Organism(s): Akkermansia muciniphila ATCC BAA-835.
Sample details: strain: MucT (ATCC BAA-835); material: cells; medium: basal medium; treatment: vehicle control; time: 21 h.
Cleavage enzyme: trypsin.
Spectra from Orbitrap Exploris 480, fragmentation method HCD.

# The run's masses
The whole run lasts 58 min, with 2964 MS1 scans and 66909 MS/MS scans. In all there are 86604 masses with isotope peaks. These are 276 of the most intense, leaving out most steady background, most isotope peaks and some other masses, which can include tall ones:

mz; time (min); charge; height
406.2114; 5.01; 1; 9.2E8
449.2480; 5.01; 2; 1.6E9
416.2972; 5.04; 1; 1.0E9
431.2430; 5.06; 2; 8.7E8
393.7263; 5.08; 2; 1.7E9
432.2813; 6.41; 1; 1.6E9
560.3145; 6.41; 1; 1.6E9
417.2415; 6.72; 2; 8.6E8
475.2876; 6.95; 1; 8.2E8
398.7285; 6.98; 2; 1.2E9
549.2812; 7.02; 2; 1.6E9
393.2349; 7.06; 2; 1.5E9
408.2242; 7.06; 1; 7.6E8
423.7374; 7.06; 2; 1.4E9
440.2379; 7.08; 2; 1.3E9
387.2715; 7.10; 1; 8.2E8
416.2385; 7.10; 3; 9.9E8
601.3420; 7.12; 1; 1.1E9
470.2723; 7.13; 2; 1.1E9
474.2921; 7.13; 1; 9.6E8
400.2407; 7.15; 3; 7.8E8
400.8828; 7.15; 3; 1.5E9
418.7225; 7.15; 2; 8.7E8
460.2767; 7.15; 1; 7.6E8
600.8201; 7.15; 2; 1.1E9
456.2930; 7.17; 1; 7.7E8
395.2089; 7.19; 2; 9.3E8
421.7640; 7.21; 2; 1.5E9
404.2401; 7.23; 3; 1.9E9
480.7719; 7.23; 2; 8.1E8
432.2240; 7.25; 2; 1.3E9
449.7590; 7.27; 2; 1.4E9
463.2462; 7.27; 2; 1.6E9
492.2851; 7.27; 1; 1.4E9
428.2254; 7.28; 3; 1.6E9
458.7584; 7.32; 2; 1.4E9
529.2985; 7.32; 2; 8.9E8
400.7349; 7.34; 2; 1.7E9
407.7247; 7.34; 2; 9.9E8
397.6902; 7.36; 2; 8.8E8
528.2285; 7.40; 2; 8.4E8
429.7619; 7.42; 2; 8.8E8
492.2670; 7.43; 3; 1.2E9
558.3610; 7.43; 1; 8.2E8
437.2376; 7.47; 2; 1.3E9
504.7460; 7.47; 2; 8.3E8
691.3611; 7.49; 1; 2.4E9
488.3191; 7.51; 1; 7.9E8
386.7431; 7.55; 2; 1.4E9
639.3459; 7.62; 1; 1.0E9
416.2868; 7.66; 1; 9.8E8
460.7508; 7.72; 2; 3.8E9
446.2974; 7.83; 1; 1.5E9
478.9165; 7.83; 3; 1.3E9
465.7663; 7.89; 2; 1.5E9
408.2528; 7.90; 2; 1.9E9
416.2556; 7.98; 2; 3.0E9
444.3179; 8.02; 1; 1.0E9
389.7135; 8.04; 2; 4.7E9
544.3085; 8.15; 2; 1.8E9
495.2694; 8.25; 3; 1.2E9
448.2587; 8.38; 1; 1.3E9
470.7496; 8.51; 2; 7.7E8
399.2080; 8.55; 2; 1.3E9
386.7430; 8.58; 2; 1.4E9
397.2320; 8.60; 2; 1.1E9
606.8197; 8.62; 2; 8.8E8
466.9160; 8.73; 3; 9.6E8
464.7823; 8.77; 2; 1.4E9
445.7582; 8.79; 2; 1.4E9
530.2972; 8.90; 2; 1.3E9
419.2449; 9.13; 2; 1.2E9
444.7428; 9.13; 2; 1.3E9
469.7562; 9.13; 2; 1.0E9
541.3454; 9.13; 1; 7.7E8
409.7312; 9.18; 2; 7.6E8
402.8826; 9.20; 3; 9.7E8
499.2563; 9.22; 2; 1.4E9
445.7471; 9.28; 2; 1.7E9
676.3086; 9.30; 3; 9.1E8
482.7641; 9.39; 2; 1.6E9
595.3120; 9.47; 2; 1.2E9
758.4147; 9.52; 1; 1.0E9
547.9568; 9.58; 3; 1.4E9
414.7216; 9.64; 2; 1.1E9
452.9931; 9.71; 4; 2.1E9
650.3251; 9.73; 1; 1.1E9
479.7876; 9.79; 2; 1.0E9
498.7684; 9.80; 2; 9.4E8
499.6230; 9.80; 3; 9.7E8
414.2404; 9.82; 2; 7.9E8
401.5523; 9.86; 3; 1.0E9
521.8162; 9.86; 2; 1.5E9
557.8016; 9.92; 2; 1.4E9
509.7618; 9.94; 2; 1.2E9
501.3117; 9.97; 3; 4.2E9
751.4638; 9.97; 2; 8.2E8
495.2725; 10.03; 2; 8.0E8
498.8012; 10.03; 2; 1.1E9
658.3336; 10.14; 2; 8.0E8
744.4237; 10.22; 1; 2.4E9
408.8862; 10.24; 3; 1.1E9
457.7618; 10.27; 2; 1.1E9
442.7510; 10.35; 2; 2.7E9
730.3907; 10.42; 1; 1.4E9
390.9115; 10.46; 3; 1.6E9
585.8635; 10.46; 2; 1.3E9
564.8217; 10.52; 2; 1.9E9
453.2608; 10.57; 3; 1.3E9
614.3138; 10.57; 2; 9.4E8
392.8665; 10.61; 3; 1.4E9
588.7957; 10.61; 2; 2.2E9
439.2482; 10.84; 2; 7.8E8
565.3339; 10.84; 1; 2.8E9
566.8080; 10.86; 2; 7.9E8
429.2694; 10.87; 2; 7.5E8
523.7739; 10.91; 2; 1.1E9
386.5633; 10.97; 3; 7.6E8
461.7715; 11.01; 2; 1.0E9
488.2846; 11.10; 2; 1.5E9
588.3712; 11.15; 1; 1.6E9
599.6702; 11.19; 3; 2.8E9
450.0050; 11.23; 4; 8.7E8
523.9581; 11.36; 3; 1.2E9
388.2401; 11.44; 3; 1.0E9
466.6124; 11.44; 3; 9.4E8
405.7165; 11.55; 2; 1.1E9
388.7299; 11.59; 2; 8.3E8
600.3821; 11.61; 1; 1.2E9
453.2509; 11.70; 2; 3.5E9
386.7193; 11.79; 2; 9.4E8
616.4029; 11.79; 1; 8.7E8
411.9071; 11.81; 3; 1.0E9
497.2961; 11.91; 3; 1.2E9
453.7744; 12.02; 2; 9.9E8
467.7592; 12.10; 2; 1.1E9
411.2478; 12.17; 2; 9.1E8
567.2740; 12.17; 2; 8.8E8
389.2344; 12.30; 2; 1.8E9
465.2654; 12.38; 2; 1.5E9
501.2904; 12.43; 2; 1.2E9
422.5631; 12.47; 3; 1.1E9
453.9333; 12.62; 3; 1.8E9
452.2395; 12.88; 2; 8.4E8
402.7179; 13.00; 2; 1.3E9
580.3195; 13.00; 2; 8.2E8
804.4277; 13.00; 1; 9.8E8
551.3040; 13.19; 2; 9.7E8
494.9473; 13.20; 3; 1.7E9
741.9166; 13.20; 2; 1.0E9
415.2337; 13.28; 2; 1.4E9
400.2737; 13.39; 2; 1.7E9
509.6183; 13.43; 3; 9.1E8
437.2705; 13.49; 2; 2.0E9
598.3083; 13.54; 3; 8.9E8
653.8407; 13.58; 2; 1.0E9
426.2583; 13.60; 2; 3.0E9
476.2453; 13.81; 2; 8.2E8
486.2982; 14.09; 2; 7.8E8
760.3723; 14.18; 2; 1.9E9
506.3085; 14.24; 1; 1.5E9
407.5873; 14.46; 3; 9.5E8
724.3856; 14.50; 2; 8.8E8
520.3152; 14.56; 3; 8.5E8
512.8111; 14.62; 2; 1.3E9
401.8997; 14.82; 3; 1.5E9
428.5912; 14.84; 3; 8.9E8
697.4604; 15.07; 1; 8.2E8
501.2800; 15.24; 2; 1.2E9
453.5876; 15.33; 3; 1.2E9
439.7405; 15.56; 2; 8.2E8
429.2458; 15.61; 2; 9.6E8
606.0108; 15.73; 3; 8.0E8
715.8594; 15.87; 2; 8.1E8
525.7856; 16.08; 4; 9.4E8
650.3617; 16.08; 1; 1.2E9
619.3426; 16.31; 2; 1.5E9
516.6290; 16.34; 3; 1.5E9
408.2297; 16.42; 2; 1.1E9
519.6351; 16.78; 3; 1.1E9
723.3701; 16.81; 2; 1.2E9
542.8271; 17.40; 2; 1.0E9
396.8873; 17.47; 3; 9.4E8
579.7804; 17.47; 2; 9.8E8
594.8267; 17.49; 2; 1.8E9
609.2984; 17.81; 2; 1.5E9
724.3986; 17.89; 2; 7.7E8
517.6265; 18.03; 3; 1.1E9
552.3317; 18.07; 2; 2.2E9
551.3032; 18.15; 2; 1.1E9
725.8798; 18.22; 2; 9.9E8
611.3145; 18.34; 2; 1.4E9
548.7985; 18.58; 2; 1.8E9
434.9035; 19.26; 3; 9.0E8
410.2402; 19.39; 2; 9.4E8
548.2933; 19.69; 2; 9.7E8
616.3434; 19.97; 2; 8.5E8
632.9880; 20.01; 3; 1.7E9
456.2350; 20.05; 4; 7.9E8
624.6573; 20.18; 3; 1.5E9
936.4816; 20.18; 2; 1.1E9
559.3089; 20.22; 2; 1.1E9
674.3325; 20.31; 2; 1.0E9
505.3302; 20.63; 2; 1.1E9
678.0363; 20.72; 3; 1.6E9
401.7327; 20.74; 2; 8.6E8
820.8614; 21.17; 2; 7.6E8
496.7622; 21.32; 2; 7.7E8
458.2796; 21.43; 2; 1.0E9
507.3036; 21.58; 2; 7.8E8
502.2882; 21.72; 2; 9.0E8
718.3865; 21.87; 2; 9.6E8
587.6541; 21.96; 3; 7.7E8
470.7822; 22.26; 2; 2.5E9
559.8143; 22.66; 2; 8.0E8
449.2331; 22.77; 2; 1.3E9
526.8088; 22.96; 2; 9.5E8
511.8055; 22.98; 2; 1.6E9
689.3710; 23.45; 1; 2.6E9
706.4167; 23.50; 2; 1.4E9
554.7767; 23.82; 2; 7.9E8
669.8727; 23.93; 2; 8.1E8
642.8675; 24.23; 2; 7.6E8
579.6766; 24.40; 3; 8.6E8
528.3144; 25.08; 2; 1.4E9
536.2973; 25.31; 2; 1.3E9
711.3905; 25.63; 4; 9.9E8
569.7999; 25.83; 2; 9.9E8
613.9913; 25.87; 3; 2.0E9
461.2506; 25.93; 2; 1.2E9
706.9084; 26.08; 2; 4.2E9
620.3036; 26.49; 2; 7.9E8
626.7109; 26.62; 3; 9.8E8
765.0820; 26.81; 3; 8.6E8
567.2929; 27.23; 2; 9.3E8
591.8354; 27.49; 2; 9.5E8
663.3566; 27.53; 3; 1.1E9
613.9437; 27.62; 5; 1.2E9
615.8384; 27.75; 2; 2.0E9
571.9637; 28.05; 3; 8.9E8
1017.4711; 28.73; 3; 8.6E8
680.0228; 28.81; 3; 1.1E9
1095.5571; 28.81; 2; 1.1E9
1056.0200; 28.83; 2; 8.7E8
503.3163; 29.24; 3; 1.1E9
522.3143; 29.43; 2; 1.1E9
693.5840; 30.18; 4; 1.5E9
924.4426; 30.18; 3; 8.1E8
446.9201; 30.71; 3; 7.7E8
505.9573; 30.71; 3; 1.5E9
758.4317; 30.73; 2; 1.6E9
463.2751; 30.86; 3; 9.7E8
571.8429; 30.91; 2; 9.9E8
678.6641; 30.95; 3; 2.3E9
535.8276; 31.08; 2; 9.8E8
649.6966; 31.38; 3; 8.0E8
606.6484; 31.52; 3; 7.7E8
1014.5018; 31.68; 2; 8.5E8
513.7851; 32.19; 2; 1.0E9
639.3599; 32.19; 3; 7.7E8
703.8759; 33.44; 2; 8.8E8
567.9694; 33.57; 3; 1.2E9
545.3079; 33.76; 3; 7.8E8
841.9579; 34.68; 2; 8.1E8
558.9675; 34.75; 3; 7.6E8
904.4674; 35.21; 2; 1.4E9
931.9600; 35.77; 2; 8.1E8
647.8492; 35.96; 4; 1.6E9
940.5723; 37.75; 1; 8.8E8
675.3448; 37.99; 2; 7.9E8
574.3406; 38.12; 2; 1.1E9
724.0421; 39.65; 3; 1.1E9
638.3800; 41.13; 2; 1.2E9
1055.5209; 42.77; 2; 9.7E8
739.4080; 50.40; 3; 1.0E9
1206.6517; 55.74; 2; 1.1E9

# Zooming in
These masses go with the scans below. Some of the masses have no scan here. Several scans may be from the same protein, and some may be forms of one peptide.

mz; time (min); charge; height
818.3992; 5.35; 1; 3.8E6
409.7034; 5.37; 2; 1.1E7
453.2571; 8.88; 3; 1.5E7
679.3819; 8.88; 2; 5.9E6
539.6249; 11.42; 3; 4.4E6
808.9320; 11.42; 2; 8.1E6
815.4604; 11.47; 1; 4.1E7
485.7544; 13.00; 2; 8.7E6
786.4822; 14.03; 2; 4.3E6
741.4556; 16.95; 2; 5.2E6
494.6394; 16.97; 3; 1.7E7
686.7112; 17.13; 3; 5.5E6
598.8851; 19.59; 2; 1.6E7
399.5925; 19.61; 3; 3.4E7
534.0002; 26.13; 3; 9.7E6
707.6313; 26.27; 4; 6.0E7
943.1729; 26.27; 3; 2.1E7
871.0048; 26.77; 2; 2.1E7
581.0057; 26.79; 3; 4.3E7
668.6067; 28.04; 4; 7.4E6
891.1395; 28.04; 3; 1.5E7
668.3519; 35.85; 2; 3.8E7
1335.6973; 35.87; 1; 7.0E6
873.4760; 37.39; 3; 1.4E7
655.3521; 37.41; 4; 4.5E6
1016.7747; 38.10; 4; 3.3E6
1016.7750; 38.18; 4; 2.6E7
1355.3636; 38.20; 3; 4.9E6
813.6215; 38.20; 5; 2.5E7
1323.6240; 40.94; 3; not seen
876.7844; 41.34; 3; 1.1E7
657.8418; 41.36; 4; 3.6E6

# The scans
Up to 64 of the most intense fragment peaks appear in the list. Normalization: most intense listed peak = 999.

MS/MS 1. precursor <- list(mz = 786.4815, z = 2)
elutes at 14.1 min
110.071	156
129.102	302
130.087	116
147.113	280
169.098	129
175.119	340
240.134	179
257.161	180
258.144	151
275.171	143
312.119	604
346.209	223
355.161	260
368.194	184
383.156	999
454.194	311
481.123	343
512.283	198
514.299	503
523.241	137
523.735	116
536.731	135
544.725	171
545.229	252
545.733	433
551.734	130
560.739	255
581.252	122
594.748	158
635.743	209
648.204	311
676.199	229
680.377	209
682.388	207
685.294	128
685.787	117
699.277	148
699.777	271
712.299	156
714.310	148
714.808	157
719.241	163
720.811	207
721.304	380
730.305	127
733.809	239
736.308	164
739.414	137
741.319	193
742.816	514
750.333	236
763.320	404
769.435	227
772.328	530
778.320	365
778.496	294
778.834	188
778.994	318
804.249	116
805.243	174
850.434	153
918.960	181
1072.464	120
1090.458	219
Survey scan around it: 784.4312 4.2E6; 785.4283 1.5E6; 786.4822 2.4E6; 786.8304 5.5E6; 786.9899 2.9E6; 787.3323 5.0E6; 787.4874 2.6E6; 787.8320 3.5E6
Hits: none found

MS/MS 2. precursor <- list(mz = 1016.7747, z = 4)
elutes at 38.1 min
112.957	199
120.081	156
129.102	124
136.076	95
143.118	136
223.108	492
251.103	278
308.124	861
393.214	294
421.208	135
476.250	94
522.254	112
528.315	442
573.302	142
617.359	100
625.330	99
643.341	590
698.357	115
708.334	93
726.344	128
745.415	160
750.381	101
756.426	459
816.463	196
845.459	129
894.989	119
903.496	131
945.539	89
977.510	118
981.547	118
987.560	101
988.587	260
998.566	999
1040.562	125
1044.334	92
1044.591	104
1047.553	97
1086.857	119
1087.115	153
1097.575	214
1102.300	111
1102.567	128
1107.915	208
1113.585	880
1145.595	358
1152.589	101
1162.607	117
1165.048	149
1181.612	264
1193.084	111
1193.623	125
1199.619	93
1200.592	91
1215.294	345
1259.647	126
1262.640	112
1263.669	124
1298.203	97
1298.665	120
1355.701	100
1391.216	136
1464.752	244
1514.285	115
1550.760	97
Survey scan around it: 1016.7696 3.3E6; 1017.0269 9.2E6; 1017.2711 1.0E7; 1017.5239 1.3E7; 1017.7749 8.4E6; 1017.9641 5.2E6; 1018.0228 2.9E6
Hits:
1. SYGITGFPTLVFADAQGRPVHTVVGYANPAQVMQDTKK | 0.90
Labelled peaks:
ion	m/z
imm(F)	120.081
y1-H2O	129.102
imm(Y)	136.076
a2	223.108
b2	251.103
b3	308.124
a4	393.214
b4	421.208
b5	522.254
y10++	573.302
b7-H2O	708.334
b7	726.344
y6	750.381
y8	977.510
y29+++	1047.553
y31+++	1113.585
y10	1145.595
y32+++	1162.607
y33+++	1181.612
b23-NH3++	1199.619
y34+++	1215.294
y11	1259.647
y25++	1355.701
y26++	1391.216
y27++	1464.752
y28++	1514.285
y14	1550.760

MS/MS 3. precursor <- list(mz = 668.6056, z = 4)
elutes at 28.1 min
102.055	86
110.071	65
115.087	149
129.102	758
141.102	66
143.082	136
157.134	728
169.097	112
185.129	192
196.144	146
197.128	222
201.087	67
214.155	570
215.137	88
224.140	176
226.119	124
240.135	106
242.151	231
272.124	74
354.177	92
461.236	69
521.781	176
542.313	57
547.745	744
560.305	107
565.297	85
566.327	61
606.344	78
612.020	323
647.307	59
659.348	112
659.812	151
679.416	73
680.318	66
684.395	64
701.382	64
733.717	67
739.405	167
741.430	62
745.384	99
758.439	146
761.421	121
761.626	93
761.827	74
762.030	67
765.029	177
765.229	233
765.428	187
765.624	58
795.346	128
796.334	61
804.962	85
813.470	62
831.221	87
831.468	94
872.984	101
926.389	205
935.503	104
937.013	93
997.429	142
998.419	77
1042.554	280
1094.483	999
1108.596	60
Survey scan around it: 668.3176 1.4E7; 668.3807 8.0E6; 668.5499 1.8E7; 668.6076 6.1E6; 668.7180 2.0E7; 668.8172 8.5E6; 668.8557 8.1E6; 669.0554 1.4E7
Hits:
1. AAEALNTQQSLTNKLAEKLTDQQR | 0.90
Labelled peaks:
ion	m/z
imm(E)	102.055
a2	115.087
b2	143.082
b3	272.124
y5	647.307
y18+++	701.382
y19+++	739.405
y15++	872.984
y16++	937.013
y18-H2O++	1042.554
y19++	1108.596
Probably co-isolated: QLPAMDDAFAEK (2+), giving b2 242.151, y5 565.297, y8 926.389, y9 997.429, y10 1094.483

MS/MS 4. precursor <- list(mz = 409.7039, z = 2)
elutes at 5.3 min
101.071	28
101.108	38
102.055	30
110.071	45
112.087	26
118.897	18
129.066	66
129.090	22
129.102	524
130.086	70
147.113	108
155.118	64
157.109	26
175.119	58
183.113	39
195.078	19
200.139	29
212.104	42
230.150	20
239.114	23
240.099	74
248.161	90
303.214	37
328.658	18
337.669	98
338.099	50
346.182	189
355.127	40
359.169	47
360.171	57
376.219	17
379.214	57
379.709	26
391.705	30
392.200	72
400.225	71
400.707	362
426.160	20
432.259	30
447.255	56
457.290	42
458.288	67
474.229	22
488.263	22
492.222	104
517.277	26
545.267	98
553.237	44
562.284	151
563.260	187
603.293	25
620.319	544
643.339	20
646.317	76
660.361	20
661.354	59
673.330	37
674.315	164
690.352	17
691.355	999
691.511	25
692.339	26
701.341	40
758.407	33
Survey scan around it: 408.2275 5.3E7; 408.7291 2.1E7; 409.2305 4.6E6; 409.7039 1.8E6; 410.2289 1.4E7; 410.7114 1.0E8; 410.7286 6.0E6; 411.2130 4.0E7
Hits:
1. QQDAQTK | 0.99
Labelled peaks:
ion	m/z
a1	101.071
imm(K)	101.108
y1-H2O	129.102
y1-NH3	130.086
y1	147.113
y2-H2O	230.150
b2-H2O	239.114
b2-NH3	240.099
y2	248.161
b3-NH3	355.127
y3	376.219
b4-NH3	426.160
y4	447.255
b5-H2O	553.237
y5	562.284

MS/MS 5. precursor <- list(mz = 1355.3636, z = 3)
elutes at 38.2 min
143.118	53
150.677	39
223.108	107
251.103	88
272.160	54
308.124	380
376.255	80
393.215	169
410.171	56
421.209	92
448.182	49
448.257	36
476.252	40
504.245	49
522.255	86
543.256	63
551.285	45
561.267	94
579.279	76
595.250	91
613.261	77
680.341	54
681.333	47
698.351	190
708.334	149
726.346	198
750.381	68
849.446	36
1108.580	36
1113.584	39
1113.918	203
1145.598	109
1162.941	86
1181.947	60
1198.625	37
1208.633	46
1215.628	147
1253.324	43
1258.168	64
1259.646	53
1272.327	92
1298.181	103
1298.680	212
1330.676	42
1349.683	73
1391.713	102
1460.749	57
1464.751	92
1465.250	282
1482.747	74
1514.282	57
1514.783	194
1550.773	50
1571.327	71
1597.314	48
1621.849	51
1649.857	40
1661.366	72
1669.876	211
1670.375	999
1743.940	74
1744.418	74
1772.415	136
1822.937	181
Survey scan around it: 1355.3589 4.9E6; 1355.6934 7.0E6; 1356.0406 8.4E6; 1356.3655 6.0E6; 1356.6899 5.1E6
The same neutral mass as scan 2, at another charge and at about the same time. Recurring here: scan 2's b5, b7, y6, y10, y11, y14, y27++ and y28++.
Hits:
1. SYGITGFPTLVFADAQGRPVHTVVGYANPAQVMQDTKK | 0.90
Labelled peaks:
ion	m/z
a2	223.108
b2	251.103
int GIT	272.160
b3	308.124
y3	376.255
a4	393.215
b4	421.209
b5-H2O	504.245
b5	522.255
a6	551.285
b6-H2O	561.267
b6	579.279
a7	698.351
b7-H2O	708.334
b7	726.346
y6	750.381
y7	849.446
y10	1145.598
y22++	1198.625
y11	1259.646
y24++	1298.181
y24++ iso1	1298.680
y12	1330.676
p-NH3+++	1349.683
y27++	1464.751
y27++ iso1	1465.250
y28++	1514.282
y28++ iso1	1514.783
y14	1550.773
y15	1649.857
y31-NH3++	1661.366
y31++	1669.876

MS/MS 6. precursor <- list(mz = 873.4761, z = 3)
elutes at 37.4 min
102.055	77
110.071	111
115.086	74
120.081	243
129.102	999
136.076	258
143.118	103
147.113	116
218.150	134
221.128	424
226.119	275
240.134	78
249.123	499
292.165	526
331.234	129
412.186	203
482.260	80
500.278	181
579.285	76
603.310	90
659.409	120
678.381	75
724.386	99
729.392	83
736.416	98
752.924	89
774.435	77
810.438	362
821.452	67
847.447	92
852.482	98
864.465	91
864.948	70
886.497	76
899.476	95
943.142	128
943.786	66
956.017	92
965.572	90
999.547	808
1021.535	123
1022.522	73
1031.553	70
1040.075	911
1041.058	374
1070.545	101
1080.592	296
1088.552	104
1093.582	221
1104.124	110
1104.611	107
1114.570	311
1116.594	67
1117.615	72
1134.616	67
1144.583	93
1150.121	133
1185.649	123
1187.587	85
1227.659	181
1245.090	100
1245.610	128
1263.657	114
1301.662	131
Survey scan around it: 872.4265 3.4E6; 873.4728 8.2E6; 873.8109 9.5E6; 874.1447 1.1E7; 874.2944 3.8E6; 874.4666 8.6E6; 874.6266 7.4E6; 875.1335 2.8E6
Hits:
1. TFYKPALAELEKLDPQDASGILAK | 0.99
Labelled peaks:
ion	m/z
imm(E)	102.055
imm(F)	120.081
y1-H2O	129.102
imm(Y)	136.076
y1	147.113
y2	218.150
a2	221.128
int PQ	226.119
b2	249.123
int YK	292.165
y3	331.234
b3	412.186
int PALAE	482.260
y10++	500.278
y7	659.409
y13++	678.381
y21+++	736.416
b13++	752.924
y8	774.435
b14++	810.438
b7	821.452
y17++	899.476
y18++	956.017
y10	999.547
b9	1021.535
y20-NH3++	1031.553
y20++	1040.075
y21++	1104.124
y11	1114.570
b10	1134.616
b21++	1144.583
y22++	1185.649
y12	1227.659
b11	1263.657

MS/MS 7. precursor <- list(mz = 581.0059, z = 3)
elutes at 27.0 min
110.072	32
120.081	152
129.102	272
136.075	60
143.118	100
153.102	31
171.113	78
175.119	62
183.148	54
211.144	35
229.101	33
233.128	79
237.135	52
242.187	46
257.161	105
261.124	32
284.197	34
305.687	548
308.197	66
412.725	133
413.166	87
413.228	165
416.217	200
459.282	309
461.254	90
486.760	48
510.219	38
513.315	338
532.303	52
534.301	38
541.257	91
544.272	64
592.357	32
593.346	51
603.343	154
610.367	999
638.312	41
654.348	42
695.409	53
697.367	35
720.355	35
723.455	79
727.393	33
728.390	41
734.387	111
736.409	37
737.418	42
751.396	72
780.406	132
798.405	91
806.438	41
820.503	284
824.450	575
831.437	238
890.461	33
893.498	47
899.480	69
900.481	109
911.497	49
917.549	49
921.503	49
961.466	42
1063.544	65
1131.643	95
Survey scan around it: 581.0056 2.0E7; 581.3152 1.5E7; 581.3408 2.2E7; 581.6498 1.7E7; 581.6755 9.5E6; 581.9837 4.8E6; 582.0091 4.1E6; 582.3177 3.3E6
Hits:
1. GLLKPGEEPPLPPGAIR | 0.99
Labelled peaks:
ion	m/z
a2	143.118
b2-H2O	153.102
b2	171.113
y1	175.119
int PL-CO	183.148
int PL	211.144
int LK	242.187
y5++	257.161
b3	284.197
y6++	305.687
int PPL	308.197
b8++	412.725
int PGEE	413.166
y9++	459.282
b9++	461.254
int PGEEP	510.219
y5	513.315
y6-NH3	593.346
y6	610.367
b7	695.409
y7	723.455
b8-H2O	806.438
y8	820.503
b8	824.450
y9	917.549
b9	921.503
b11	1131.643
Probably co-isolated: VHPISYTLPMASAQVK (3+), giving b2 237.135, b5 534.301, y6 603.343, b6 697.367, y7 734.387, y8 831.437, b8 911.497

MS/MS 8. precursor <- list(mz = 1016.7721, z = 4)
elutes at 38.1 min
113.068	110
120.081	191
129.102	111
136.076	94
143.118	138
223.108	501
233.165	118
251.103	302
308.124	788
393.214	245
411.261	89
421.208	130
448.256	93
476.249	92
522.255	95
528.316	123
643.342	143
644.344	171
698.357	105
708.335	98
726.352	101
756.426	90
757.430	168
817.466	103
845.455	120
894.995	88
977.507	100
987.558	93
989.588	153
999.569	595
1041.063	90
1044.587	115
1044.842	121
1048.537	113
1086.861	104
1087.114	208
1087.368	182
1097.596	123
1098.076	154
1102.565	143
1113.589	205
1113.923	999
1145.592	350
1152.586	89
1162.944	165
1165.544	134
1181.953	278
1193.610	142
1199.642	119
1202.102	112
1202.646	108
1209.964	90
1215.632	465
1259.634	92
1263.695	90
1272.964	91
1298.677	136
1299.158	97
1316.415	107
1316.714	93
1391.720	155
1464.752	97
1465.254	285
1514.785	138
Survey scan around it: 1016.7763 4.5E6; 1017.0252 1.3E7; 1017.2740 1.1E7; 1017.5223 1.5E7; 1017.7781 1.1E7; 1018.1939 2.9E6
Same neutral mass as scan 5, in a different charge state and at about the same time. Shared peaks include that scan's b2, b3, b4, b5, b7, y10, y11 and y27++.
Hits:
1. SYGITGFPTLVFADAQGRPVHTVVGYANPAQVMQDTKK | 0.90
Labelled peaks:
ion	m/z
imm(F)	120.081
y1-H2O	129.102
imm(Y)	136.076
a2	223.108
b2	251.103
b3	308.124
a4	393.214
int PTLV	411.261
b4	421.208
b5	522.255
b7-H2O	708.335
b7	726.352
y8	977.507
y9	1048.537
y31+++	1113.589
y10	1145.592
y11	1259.634
y27++	1464.752
y27++ iso1	1465.254

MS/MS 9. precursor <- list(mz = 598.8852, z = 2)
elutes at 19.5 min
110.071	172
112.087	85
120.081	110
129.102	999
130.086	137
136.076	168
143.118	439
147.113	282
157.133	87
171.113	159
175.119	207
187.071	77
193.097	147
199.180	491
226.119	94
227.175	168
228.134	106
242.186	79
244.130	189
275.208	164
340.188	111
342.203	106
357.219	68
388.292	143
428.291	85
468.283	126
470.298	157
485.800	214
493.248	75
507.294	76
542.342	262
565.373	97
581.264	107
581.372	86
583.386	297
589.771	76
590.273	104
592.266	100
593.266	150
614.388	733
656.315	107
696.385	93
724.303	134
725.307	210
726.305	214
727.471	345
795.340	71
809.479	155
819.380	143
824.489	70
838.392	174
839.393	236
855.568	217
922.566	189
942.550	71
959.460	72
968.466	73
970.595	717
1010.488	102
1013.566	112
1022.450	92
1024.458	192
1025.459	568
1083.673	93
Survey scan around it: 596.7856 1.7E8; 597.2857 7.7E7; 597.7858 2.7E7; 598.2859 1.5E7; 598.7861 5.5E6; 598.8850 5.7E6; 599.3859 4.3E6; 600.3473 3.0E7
Hits:
1. LLDKLPEIKK | 0.99
Labelled peaks:
ion	m/z
y1-H2O	129.102
y1-NH3	130.086
y1	147.113
a2	199.180
b2	227.175
int KL	242.186
int DK	244.130
y2	275.208
int LPE	340.188
b3	342.203
y3	388.292
y7++	428.291
int KLPE	468.283
b4	470.298
y8++	485.800
y9++	542.342
b5-H2O	565.373
b5	583.386
y5	614.388
y6	727.471
b7	809.479
y7	855.568
b8	922.566
y8	970.595
y9	1083.673

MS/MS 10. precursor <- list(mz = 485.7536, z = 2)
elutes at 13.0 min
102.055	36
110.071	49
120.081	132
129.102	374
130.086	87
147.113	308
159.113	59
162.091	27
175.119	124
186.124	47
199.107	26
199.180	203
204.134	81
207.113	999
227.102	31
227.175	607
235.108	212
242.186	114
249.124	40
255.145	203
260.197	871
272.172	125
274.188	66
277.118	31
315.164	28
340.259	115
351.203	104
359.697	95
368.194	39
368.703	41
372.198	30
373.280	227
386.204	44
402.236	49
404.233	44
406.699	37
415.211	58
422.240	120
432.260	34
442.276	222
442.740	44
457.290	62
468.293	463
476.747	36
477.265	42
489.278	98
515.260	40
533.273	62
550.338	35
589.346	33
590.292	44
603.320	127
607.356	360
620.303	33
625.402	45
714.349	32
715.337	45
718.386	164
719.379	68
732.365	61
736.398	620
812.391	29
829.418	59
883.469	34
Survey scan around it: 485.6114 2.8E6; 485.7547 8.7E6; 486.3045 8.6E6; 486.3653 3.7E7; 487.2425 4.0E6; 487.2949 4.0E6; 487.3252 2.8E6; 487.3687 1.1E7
Hits:
1. SFEGKAFGK | 0.99
Labelled peaks:
ion	m/z
imm(E)	102.055
imm(F)	120.081
y1-H2O	129.102
y1-NH3	130.086
y1	147.113
y2-H2O	186.124
y2	204.134
a2	207.113
b2	235.108
int FE-CO	249.124
int FE	277.118
int EGK	315.164
y3	351.203
y7-H2O++	359.697
y7++	368.703
int EGKA	386.204
y4	422.240
p-H2O++	476.747
y5	550.338
y6	607.356
b6	620.303
y7-H2O	718.386
y7	736.398
y8	883.469

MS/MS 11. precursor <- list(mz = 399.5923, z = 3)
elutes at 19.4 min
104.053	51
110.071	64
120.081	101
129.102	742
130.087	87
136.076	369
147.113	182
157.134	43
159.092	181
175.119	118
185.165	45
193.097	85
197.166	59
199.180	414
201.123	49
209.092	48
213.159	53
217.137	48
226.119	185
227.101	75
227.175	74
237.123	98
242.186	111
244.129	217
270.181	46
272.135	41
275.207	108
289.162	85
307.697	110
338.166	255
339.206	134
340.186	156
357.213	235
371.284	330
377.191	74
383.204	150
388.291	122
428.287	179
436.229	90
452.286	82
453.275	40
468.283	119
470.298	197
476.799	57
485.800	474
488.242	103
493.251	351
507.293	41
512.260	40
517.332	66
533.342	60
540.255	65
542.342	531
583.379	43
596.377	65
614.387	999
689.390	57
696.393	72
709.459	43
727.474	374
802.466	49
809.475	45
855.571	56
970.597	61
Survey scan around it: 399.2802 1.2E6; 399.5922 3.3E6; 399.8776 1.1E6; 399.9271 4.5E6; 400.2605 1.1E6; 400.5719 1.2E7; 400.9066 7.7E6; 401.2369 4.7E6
The same neutral mass as scan 9, at another charge and at about the same time. Recurring here: that scan's y3, y5, y6, y7, y7++, y8, y8++ and y9++.
Hits:
1. LLDKLPEIKK | 0.99
Labelled peaks:
ion	m/z
y1-H2O	129.102
y1-NH3	130.087
y1	147.113
a2	199.180
int PE-H2O	209.092
int PE	227.101
b2	227.175
int KL	242.186
int DK	244.129
y2	275.207
y5++	307.697
int LPE	340.186
int LDK	357.213
y3	388.291
y7++	428.287
b4-H2O	452.286
b4-NH3	453.275
int KLPE	468.283
b4	470.298
y8-H2O++	476.799
y8++	485.800
y4	517.332
y9-H2O++	533.342
y9++	542.342
b5	583.379
y5-H2O	596.377
y5	614.387
y6-H2O	709.459
y6	727.474
b7	809.475
y7	855.571
y8	970.597
Probably co-isolated: GYRYYGFNR (3+), giving y1 175.119, y2 289.162, b3 377.191, y3 436.229, y4 493.251, b4 540.255

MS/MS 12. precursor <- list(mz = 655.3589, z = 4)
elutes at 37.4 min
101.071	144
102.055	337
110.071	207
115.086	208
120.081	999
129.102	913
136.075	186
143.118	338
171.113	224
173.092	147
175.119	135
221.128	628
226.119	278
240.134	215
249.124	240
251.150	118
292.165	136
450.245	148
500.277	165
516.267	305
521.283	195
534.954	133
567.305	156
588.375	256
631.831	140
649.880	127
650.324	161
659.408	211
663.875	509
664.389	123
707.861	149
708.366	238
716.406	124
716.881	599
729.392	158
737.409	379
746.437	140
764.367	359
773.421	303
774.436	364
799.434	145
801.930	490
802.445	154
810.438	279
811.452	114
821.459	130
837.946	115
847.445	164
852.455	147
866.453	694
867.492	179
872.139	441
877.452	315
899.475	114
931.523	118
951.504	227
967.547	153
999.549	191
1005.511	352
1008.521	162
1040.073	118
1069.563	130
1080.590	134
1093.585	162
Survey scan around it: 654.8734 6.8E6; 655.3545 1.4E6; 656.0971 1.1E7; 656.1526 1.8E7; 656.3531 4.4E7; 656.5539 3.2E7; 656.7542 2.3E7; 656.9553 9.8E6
Same neutral mass as scan 6, at another charge and at about the same time. Shared peaks include scan 6's b7, b14++, y7, y8, y10, y10++, y17++ and y20++.
Hits:
1. TFYKPALAELEKLDPQDASGILAK | 0.90
Labelled peaks:
ion	m/z
imm(Q)	101.071
imm(E)	102.055
imm(F)	120.081
y1-H2O	129.102
imm(Y)	136.075
a2	221.128
b2	249.124
y10++	500.277
y6	588.375
y7	659.408
b6	708.366
y8	774.436
b14-NH3++	801.930
b14++	810.438
b7	821.459
y17++	899.475
y10	999.549
y20++	1040.073
Probably co-isolated: HIQHFPVRTPIFEELGIEKQINEAFQR (5+), giving y1 175.119, b2 251.150, y3 450.245, b4 516.267, y4 521.283, y5 650.324, y6 764.367, y7 877.452, y8 1005.511

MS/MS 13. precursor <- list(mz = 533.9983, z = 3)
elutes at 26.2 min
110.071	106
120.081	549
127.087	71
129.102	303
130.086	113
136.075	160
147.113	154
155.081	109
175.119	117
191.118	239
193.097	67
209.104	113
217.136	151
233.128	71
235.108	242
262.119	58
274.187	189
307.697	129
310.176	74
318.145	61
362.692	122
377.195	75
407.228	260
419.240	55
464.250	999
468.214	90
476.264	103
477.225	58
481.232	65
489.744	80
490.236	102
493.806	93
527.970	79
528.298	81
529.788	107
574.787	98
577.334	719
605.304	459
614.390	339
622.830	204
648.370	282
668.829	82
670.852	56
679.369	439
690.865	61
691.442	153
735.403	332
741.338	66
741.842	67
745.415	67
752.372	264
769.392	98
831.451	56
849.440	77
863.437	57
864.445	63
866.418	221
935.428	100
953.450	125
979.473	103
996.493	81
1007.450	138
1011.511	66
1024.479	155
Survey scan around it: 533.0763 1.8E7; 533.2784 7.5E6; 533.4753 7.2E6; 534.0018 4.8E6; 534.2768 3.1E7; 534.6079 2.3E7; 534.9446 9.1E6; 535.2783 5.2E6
Relative to scan 11, the neutral mass is about 403.22 Da heavier. Recurring here: scan 11's y1, y5 and y5++.
Hits:
1. AFGKLLDKLPEIKK | 0.90
Labelled peaks:
ion	m/z
imm(F)	120.081
y1-H2O	129.102
y1-NH3	130.086
y1	147.113
a2	191.118
y5++	307.697
b9++	493.806
y5	614.390
y12++	691.442
Probably co-isolated: GYRVEFNSAIGPYK (3+), giving y2 310.176, b3 377.195, y3 407.228, y4 464.250, b4 476.264, y5 577.334, b5 605.304, y6 648.370, y7 735.403, b6 752.372, b7 866.418, b8 953.450, b9 1024.479

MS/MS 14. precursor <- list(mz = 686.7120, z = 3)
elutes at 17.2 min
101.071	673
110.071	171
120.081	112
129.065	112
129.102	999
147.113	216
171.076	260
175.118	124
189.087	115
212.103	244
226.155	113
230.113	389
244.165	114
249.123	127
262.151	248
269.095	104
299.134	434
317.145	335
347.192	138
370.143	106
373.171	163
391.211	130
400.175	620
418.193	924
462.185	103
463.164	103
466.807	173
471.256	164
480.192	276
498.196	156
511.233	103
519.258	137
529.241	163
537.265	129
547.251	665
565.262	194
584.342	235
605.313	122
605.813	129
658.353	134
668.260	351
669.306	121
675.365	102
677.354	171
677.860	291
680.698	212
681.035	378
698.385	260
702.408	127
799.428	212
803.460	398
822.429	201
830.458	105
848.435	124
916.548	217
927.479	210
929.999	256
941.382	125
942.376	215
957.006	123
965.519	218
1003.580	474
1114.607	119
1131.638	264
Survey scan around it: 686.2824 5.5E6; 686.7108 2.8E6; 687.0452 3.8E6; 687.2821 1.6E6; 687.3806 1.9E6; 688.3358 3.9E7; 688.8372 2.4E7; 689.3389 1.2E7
Hits:
1. KAAEALNTQQSLTNKLAEK | 0.99
Labelled peaks:
ion	m/z
imm(Q)	101.071
y1-H2O	129.102
y1	147.113
y3	347.192
b8-H2O++	391.211
b5	471.256
b6	584.342
p-NH3+++	681.035
b7	698.385
y6	702.408
b8	799.428
y7	803.460
y8	916.548
b9	927.479
y17++	929.999
y18-NH3++	957.006
y18++	965.519
y9	1003.580
y10-NH3	1114.607
y10	1131.638

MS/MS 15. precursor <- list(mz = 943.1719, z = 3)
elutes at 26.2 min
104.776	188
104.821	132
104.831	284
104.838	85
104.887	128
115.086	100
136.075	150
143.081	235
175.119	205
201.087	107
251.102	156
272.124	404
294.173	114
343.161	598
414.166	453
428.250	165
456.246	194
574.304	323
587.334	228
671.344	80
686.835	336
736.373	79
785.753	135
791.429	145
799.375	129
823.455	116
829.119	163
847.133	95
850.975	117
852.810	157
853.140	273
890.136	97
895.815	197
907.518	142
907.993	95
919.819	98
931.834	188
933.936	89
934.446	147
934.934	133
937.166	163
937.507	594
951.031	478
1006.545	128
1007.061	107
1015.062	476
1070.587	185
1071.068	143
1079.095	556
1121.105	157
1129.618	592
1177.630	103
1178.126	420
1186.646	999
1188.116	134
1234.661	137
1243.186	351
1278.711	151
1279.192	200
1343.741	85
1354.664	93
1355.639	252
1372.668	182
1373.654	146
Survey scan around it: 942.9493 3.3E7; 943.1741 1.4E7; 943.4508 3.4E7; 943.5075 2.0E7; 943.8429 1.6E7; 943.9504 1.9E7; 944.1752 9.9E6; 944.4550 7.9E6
Relative to scan 3, the neutral mass is about 156.10 Da heavier. Recurring here: that scan's b2 and b3. Moved by the same mass, divided by the ion's charge: scan 3's y15++ to 951.031 (y16++ here), y16++ to 1015.062 (y17++ here), y19++ to 1186.646 (y20++ here).
Hits:
1. AAEALNTQQSLTNKLAEKLTDQQRR | 0.99
Labelled peaks:
ion	m/z
a2	115.086
b2	143.081
y1	175.119
int AE	201.087
b3	272.124
y4++	294.173
b4	343.161
a5	428.250
b5	456.246
y4	587.334
b7	671.344
y14++	850.975
y23+++	895.815
y15++	907.518
p-H2O+++	937.166
p-NH3+++	937.507
y16++	951.031
y17-NH3++	1006.545
y17++	1015.062
y18-NH3++	1070.587
y18++	1079.095
b21++	1121.105
y19++	1129.618
y20-H2O++	1177.630
y20-NH3++	1178.126
y20++	1186.646
y21-NH3++	1234.661
y21++	1243.186
y22++	1278.711

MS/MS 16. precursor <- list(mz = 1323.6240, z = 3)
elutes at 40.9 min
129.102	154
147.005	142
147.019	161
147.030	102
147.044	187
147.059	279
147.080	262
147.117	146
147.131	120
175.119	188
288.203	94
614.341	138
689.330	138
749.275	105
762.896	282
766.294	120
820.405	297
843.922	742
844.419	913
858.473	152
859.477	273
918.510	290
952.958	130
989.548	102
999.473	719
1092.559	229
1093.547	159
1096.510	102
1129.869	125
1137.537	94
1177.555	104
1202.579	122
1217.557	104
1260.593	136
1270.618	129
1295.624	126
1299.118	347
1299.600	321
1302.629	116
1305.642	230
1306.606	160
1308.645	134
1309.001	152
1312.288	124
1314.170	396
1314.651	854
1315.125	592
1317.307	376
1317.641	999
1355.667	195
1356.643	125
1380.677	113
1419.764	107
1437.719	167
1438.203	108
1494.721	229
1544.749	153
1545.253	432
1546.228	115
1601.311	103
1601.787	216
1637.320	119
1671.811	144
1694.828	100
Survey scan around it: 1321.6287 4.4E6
Hits: unknown

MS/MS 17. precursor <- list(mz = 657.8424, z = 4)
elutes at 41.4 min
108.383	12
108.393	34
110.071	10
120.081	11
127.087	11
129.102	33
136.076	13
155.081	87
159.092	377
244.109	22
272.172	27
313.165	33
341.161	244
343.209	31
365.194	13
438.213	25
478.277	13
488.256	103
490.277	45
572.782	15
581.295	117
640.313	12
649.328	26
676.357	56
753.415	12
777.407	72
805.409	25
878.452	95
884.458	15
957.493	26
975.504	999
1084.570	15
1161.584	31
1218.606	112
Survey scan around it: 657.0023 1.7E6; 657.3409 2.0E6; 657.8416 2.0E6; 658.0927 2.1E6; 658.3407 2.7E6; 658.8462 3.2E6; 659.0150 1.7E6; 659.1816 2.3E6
Hits:
1. NIHILADQNPDEALSIMDSYLKK | 0.90
Labelled peaks:
ion	m/z
imm(H)	110.071
y1-H2O	129.102
imm(Y)	136.076
b3	365.194
b4	478.277
y6	753.415
y14++	805.409
y7	884.458
y9	1084.570

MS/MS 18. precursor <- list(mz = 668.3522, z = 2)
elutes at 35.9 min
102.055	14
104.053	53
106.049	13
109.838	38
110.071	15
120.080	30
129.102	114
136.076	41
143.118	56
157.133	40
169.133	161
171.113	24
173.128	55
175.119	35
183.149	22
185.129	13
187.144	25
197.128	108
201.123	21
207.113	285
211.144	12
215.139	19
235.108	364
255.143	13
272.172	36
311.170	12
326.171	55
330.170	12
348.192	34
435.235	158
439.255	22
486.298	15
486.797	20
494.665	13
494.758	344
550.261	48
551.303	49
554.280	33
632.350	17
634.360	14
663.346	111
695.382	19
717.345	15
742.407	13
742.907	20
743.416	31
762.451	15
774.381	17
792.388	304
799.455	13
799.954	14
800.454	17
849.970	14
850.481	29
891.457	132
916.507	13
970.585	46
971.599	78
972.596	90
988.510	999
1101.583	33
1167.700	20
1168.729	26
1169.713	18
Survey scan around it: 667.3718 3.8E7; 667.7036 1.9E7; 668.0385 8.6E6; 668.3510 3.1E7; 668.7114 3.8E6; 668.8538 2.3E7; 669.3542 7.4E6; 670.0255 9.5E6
Hits:
1. SFIPVELDYPR | 0.99
Labelled peaks:
ion	m/z
imm(E)	102.055
imm(F)	120.080
imm(Y)	136.076
int PV-CO	169.133
y1	175.119
int IP-CO	183.149
int PV	197.128
a2	207.113
int IP	211.144
b2	235.108
y2-NH3	255.143
y2	272.172
int PVE	326.171
b3	348.192
y3	435.235
int IPVE	439.255
y8++	494.758
y4	550.261
y9++	551.303
int PVELD	554.280
y5	663.346
int PVELDY	717.345
y6-H2O	774.381
y6	792.388
y7	891.457
y8	988.510

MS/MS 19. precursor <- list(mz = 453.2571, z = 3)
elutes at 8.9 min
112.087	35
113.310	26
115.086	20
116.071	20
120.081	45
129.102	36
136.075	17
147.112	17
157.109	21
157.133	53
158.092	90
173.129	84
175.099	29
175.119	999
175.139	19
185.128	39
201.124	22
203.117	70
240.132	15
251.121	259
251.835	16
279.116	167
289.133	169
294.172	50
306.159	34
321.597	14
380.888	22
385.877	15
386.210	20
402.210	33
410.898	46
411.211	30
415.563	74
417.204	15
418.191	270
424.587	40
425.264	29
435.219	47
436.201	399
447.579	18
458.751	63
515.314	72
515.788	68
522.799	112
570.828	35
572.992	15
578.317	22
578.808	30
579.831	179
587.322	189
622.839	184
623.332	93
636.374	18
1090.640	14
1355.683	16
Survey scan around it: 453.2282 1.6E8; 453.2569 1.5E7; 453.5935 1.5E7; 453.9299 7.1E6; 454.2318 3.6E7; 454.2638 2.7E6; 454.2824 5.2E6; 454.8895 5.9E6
Hits:
1. LAEKLTDQQRR | 0.99
Labelled peaks:
ion	m/z
imm(R-NH3)	112.087
y1-H2O	157.109
a2	157.133
y1-NH3	158.092
y1	175.119
b2	185.128
y4++	294.172
y6++	402.210
y10+++	415.563
p-NH3+++	447.579
y7++	458.751
y8++	522.799
y9-H2O++	578.317
y9-NH3++	578.808
y9++	587.322
y10++	622.839

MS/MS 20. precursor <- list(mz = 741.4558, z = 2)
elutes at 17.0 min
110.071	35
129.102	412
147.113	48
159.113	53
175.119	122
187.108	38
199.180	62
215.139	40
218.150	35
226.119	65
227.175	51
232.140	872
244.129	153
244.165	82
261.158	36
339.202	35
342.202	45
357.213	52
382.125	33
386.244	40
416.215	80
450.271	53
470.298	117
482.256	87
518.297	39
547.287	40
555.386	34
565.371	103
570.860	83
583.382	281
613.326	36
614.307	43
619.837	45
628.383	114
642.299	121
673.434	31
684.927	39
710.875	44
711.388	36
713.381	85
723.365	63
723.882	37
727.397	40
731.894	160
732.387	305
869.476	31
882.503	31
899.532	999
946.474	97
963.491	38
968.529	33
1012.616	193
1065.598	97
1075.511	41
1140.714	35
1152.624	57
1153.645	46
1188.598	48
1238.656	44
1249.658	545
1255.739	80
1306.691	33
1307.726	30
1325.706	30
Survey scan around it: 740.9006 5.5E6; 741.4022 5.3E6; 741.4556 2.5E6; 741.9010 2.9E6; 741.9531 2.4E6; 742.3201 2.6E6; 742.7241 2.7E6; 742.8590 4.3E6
Compared with scan 9, this peptide measures about 285.14 Da heavier. The peaks in common include scan 9's b2, b3, b4 and b5. Moved by the same mass, divided by the ion's charge: that scan's y3 to 673.434 (y5 here), y5 to 899.532 (y7 here), y6 to 1012.616 (y8 here), y7 to 1140.714 (y9 here), y7++ to 570.860 (y9++ here).
Hits:
1. LLDKLPEIKKER | 0.99
Labelled peaks:
ion	m/z
y1	175.119
a2	199.180
b2	227.175
b3	342.202
int LDK	357.213
y7++	450.271
b4	470.298
a5	555.386
b5-H2O	565.371
y9++	570.860
b5	583.382
y5	673.434
y7-NH3	882.503
y7	899.532
y8	1012.616
y9	1140.714
y10	1255.739

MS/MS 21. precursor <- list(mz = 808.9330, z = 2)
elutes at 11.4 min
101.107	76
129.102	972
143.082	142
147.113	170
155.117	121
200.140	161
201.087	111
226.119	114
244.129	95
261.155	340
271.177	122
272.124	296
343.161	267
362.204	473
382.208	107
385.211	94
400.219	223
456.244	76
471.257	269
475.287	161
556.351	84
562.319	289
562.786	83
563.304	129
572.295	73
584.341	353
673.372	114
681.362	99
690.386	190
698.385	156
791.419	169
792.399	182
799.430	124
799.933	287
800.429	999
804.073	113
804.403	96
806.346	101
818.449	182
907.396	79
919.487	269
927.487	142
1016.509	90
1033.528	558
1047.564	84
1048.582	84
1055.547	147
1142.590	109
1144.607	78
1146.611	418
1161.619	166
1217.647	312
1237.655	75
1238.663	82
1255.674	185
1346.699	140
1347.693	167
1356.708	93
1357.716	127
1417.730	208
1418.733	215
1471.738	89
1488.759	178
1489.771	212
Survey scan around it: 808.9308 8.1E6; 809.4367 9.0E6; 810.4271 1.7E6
Relative to scan 14, the neutral mass is about 441.26 Da lighter. Shared peaks include that scan's b5, b6, b7, b8, b9 and y1. Moved by the same mass: that scan's y7 to 362.204 (y3 here), y8 to 475.287 (y4 here), y9 to 562.319 (y5 here), y10 to 690.386 (y6 here).
Hits:
1. KAAEALNTQQSLTNK | 0.99
Labelled peaks:
ion	m/z
a1	101.107
y1-H2O	129.102
int AA	143.082
y1	147.113
b2	200.140
int AE	201.087
y2-NH3	244.129
y2	261.155
b3	271.177
int AAE	272.124
int AAEA	343.161
y3	362.204
b4-H2O	382.208
int AEAL	385.211
b4	400.219
b5	471.257
y4	475.287
y5	562.319
b11-H2O++	562.786
b6	584.341
b7-NH3	681.362
y6	690.386
b7	698.385
b8	799.430
p-H2O++	799.933
p-NH3++	800.429
y8	919.487
b9	927.487
y9-NH3	1016.509
y9	1033.528
b10	1055.547
b11	1142.590
y10	1146.611
y11	1217.647
b12-H2O	1237.655
b12-H2O iso1	1238.663
b12	1255.674
y12	1346.699
y12 iso1	1347.693
b13	1356.708
b13 iso1	1357.716
y13	1417.730
y13 iso1	1418.733
y14-NH3	1471.738
y14	1488.759
y14 iso1	1489.771

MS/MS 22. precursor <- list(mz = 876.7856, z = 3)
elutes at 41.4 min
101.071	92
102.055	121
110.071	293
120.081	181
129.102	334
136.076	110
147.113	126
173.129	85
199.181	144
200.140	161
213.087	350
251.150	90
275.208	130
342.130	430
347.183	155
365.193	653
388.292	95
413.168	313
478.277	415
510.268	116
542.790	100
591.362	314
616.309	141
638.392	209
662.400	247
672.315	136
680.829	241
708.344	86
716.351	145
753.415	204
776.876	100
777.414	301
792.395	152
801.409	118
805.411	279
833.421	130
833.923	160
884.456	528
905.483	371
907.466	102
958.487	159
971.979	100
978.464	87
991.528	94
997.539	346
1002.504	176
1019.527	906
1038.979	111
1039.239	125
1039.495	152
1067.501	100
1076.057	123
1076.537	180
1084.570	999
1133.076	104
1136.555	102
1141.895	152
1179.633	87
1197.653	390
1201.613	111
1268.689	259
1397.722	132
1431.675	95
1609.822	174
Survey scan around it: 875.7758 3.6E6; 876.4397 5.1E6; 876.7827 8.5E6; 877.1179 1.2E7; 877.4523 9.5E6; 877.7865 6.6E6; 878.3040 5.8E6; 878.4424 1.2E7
The same neutral mass as scan 17, at another charge and at about the same time. The peaks in common include scan 17's b3, b4, y6, y7, y9 and y14++.
Hits:
1. NIHILADQNPDEALSIMDSYLKK | 0.99
Labelled peaks:
ion	m/z
imm(Q)	101.071
imm(E)	102.055
imm(H)	110.071
y1-H2O	129.102
imm(Y)	136.076
y1	147.113
a2	200.140
int PD	213.087
int IH	251.150
y2	275.208
int PDE	342.130
b3-H2O	347.183
b3	365.193
y3	388.292
int PDEA	413.168
b4	478.277
b9++	510.268
y9++	542.790
b5	591.362
b11++	616.309
y5	638.392
b6	662.400
b12-NH3++	672.315
b12++	680.829
b13++	716.351
y6	753.415
y14++	805.411
y7	884.456
b8	905.483
a9	991.528
y8	997.539
b9-NH3	1002.504
b9	1019.527
b19++	1039.495
y9	1084.570
y10	1197.653
y11	1268.689
b13	1431.675
y14	1609.822

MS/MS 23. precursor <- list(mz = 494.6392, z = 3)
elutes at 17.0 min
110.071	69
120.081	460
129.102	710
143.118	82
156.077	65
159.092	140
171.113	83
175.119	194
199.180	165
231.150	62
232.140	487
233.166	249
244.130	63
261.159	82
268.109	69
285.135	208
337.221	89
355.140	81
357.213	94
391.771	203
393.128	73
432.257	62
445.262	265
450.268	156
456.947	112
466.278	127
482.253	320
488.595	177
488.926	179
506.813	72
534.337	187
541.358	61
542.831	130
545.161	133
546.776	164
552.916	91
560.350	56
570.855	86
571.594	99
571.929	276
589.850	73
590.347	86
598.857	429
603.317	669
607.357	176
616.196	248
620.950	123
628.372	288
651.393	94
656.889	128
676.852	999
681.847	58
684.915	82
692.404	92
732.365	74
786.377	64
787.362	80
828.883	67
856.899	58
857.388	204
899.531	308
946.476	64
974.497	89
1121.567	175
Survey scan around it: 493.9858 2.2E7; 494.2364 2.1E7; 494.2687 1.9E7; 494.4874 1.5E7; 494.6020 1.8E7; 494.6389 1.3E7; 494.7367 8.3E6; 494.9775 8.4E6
Same neutral mass as scan 20, in a different charge state and at about the same time. Shared peaks include that scan's y1, y7, y7++ and y9++.
Hits:
1. LLDKLPEIKKER | 0.90
Labelled peaks:
ion	m/z
y1	175.119
a2	199.180
y5++	337.221
y3	432.257
y7++	450.268
y11+++	456.947
y8++	506.813
y4	560.350
y9++	570.855
y10++	628.372
y11++	684.915
y7	899.531

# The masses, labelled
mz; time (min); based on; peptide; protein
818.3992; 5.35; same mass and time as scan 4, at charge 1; QQDAQTK; Thioredoxin domain-containing protein (B2UL33)
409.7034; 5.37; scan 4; QQDAQTK; Thioredoxin domain-containing protein (B2UL33)
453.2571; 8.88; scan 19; LAEKLTDQQRR; Thioredoxin domain-containing protein (B2UL33)
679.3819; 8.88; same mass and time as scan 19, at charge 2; LAEKLTDQQRR; Thioredoxin domain-containing protein (B2UL33)
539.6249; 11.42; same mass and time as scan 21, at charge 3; KAAEALNTQQSLTNK; Thioredoxin domain-containing protein (B2UL33)
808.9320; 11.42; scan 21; KAAEALNTQQSLTNK; Thioredoxin domain-containing protein (B2UL33)
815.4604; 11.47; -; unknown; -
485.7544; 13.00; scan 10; SFEGKAFGK; Thioredoxin domain-containing protein (B2UL33)
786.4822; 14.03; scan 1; unknown; -
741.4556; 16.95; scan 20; LLDKLPEIKKER; Thioredoxin domain-containing protein (B2UL33)
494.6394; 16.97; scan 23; LLDKLPEIKKER; Thioredoxin domain-containing protein (B2UL33)
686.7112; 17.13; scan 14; KAAEALNTQQSLTNKLAEK; Thioredoxin domain-containing protein (B2UL33)
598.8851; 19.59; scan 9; LLDKLPEIKK; Thioredoxin domain-containing protein (B2UL33)
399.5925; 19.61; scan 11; LLDKLPEIKK; Thioredoxin domain-containing protein (B2UL33)
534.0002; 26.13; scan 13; AFGKLLDKLPEIKK; Thioredoxin domain-containing protein (B2UL33)
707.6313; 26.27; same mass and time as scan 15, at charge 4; AAEALNTQQSLTNKLAEKLTDQQRR; Thioredoxin domain-containing protein (B2UL33)
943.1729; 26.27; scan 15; AAEALNTQQSLTNKLAEKLTDQQRR; Thioredoxin domain-containing protein (B2UL33)
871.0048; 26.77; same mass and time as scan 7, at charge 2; GLLKPGEEPPLPPGAIR; Thioredoxin domain-containing protein (B2UL33)
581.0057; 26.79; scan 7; GLLKPGEEPPLPPGAIR; Thioredoxin domain-containing protein (B2UL33)
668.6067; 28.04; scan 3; AAEALNTQQSLTNKLAEKLTDQQR; Thioredoxin domain-containing protein (B2UL33)
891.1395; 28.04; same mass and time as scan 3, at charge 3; AAEALNTQQSLTNKLAEKLTDQQR; Thioredoxin domain-containing protein (B2UL33)
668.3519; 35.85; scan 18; SFIPVELDYPR; Thioredoxin domain-containing protein (B2UL33)
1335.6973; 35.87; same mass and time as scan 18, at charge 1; SFIPVELDYPR; Thioredoxin domain-containing protein (B2UL33)
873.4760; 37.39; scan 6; TFYKPALAELEKLDPQDASGILAK; Thioredoxin domain-containing protein (B2UL33)
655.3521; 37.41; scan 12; TFYKPALAELEKLDPQDASGILAK; Thioredoxin domain-containing protein (B2UL33)
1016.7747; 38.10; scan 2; SYGITGFPTLVFADAQGRPVHTVVGYANPAQVMQDTKK; Thioredoxin domain-containing protein (B2UL33)
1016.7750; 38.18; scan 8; SYGITGFPTLVFADAQGRPVHTVVGYANPAQVMQDTKK; Thioredoxin domain-containing protein (B2UL33)
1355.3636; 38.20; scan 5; SYGITGFPTLVFADAQGRPVHTVVGYANPAQVMQDTKK; Thioredoxin domain-containing protein (B2UL33)
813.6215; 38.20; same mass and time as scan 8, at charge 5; SYGITGFPTLVFADAQGRPVHTVVGYANPAQVMQDTKK; Thioredoxin domain-containing protein (B2UL33)
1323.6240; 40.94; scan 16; unknown; -
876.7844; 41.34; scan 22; NIHILADQNPDEALSIMDSYLKK; Thioredoxin domain-containing protein (B2UL33)
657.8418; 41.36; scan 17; NIHILADQNPDEALSIMDSYLKK; Thioredoxin domain-containing protein (B2UL33)

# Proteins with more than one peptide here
- Scans 2, 3, 4, 5, 6, 7, 8, 9, 10, 11, 12, 13, 14, 15, 17, 18, 19, 20, 21, 22 and 23: 15 peptides of Thioredoxin domain-containing protein (Amuc_1484, B2UL33). These scans cover residues 74-84, 87-93, 102-164, 181-204, 226-248 and 290-327 of its 339 residues.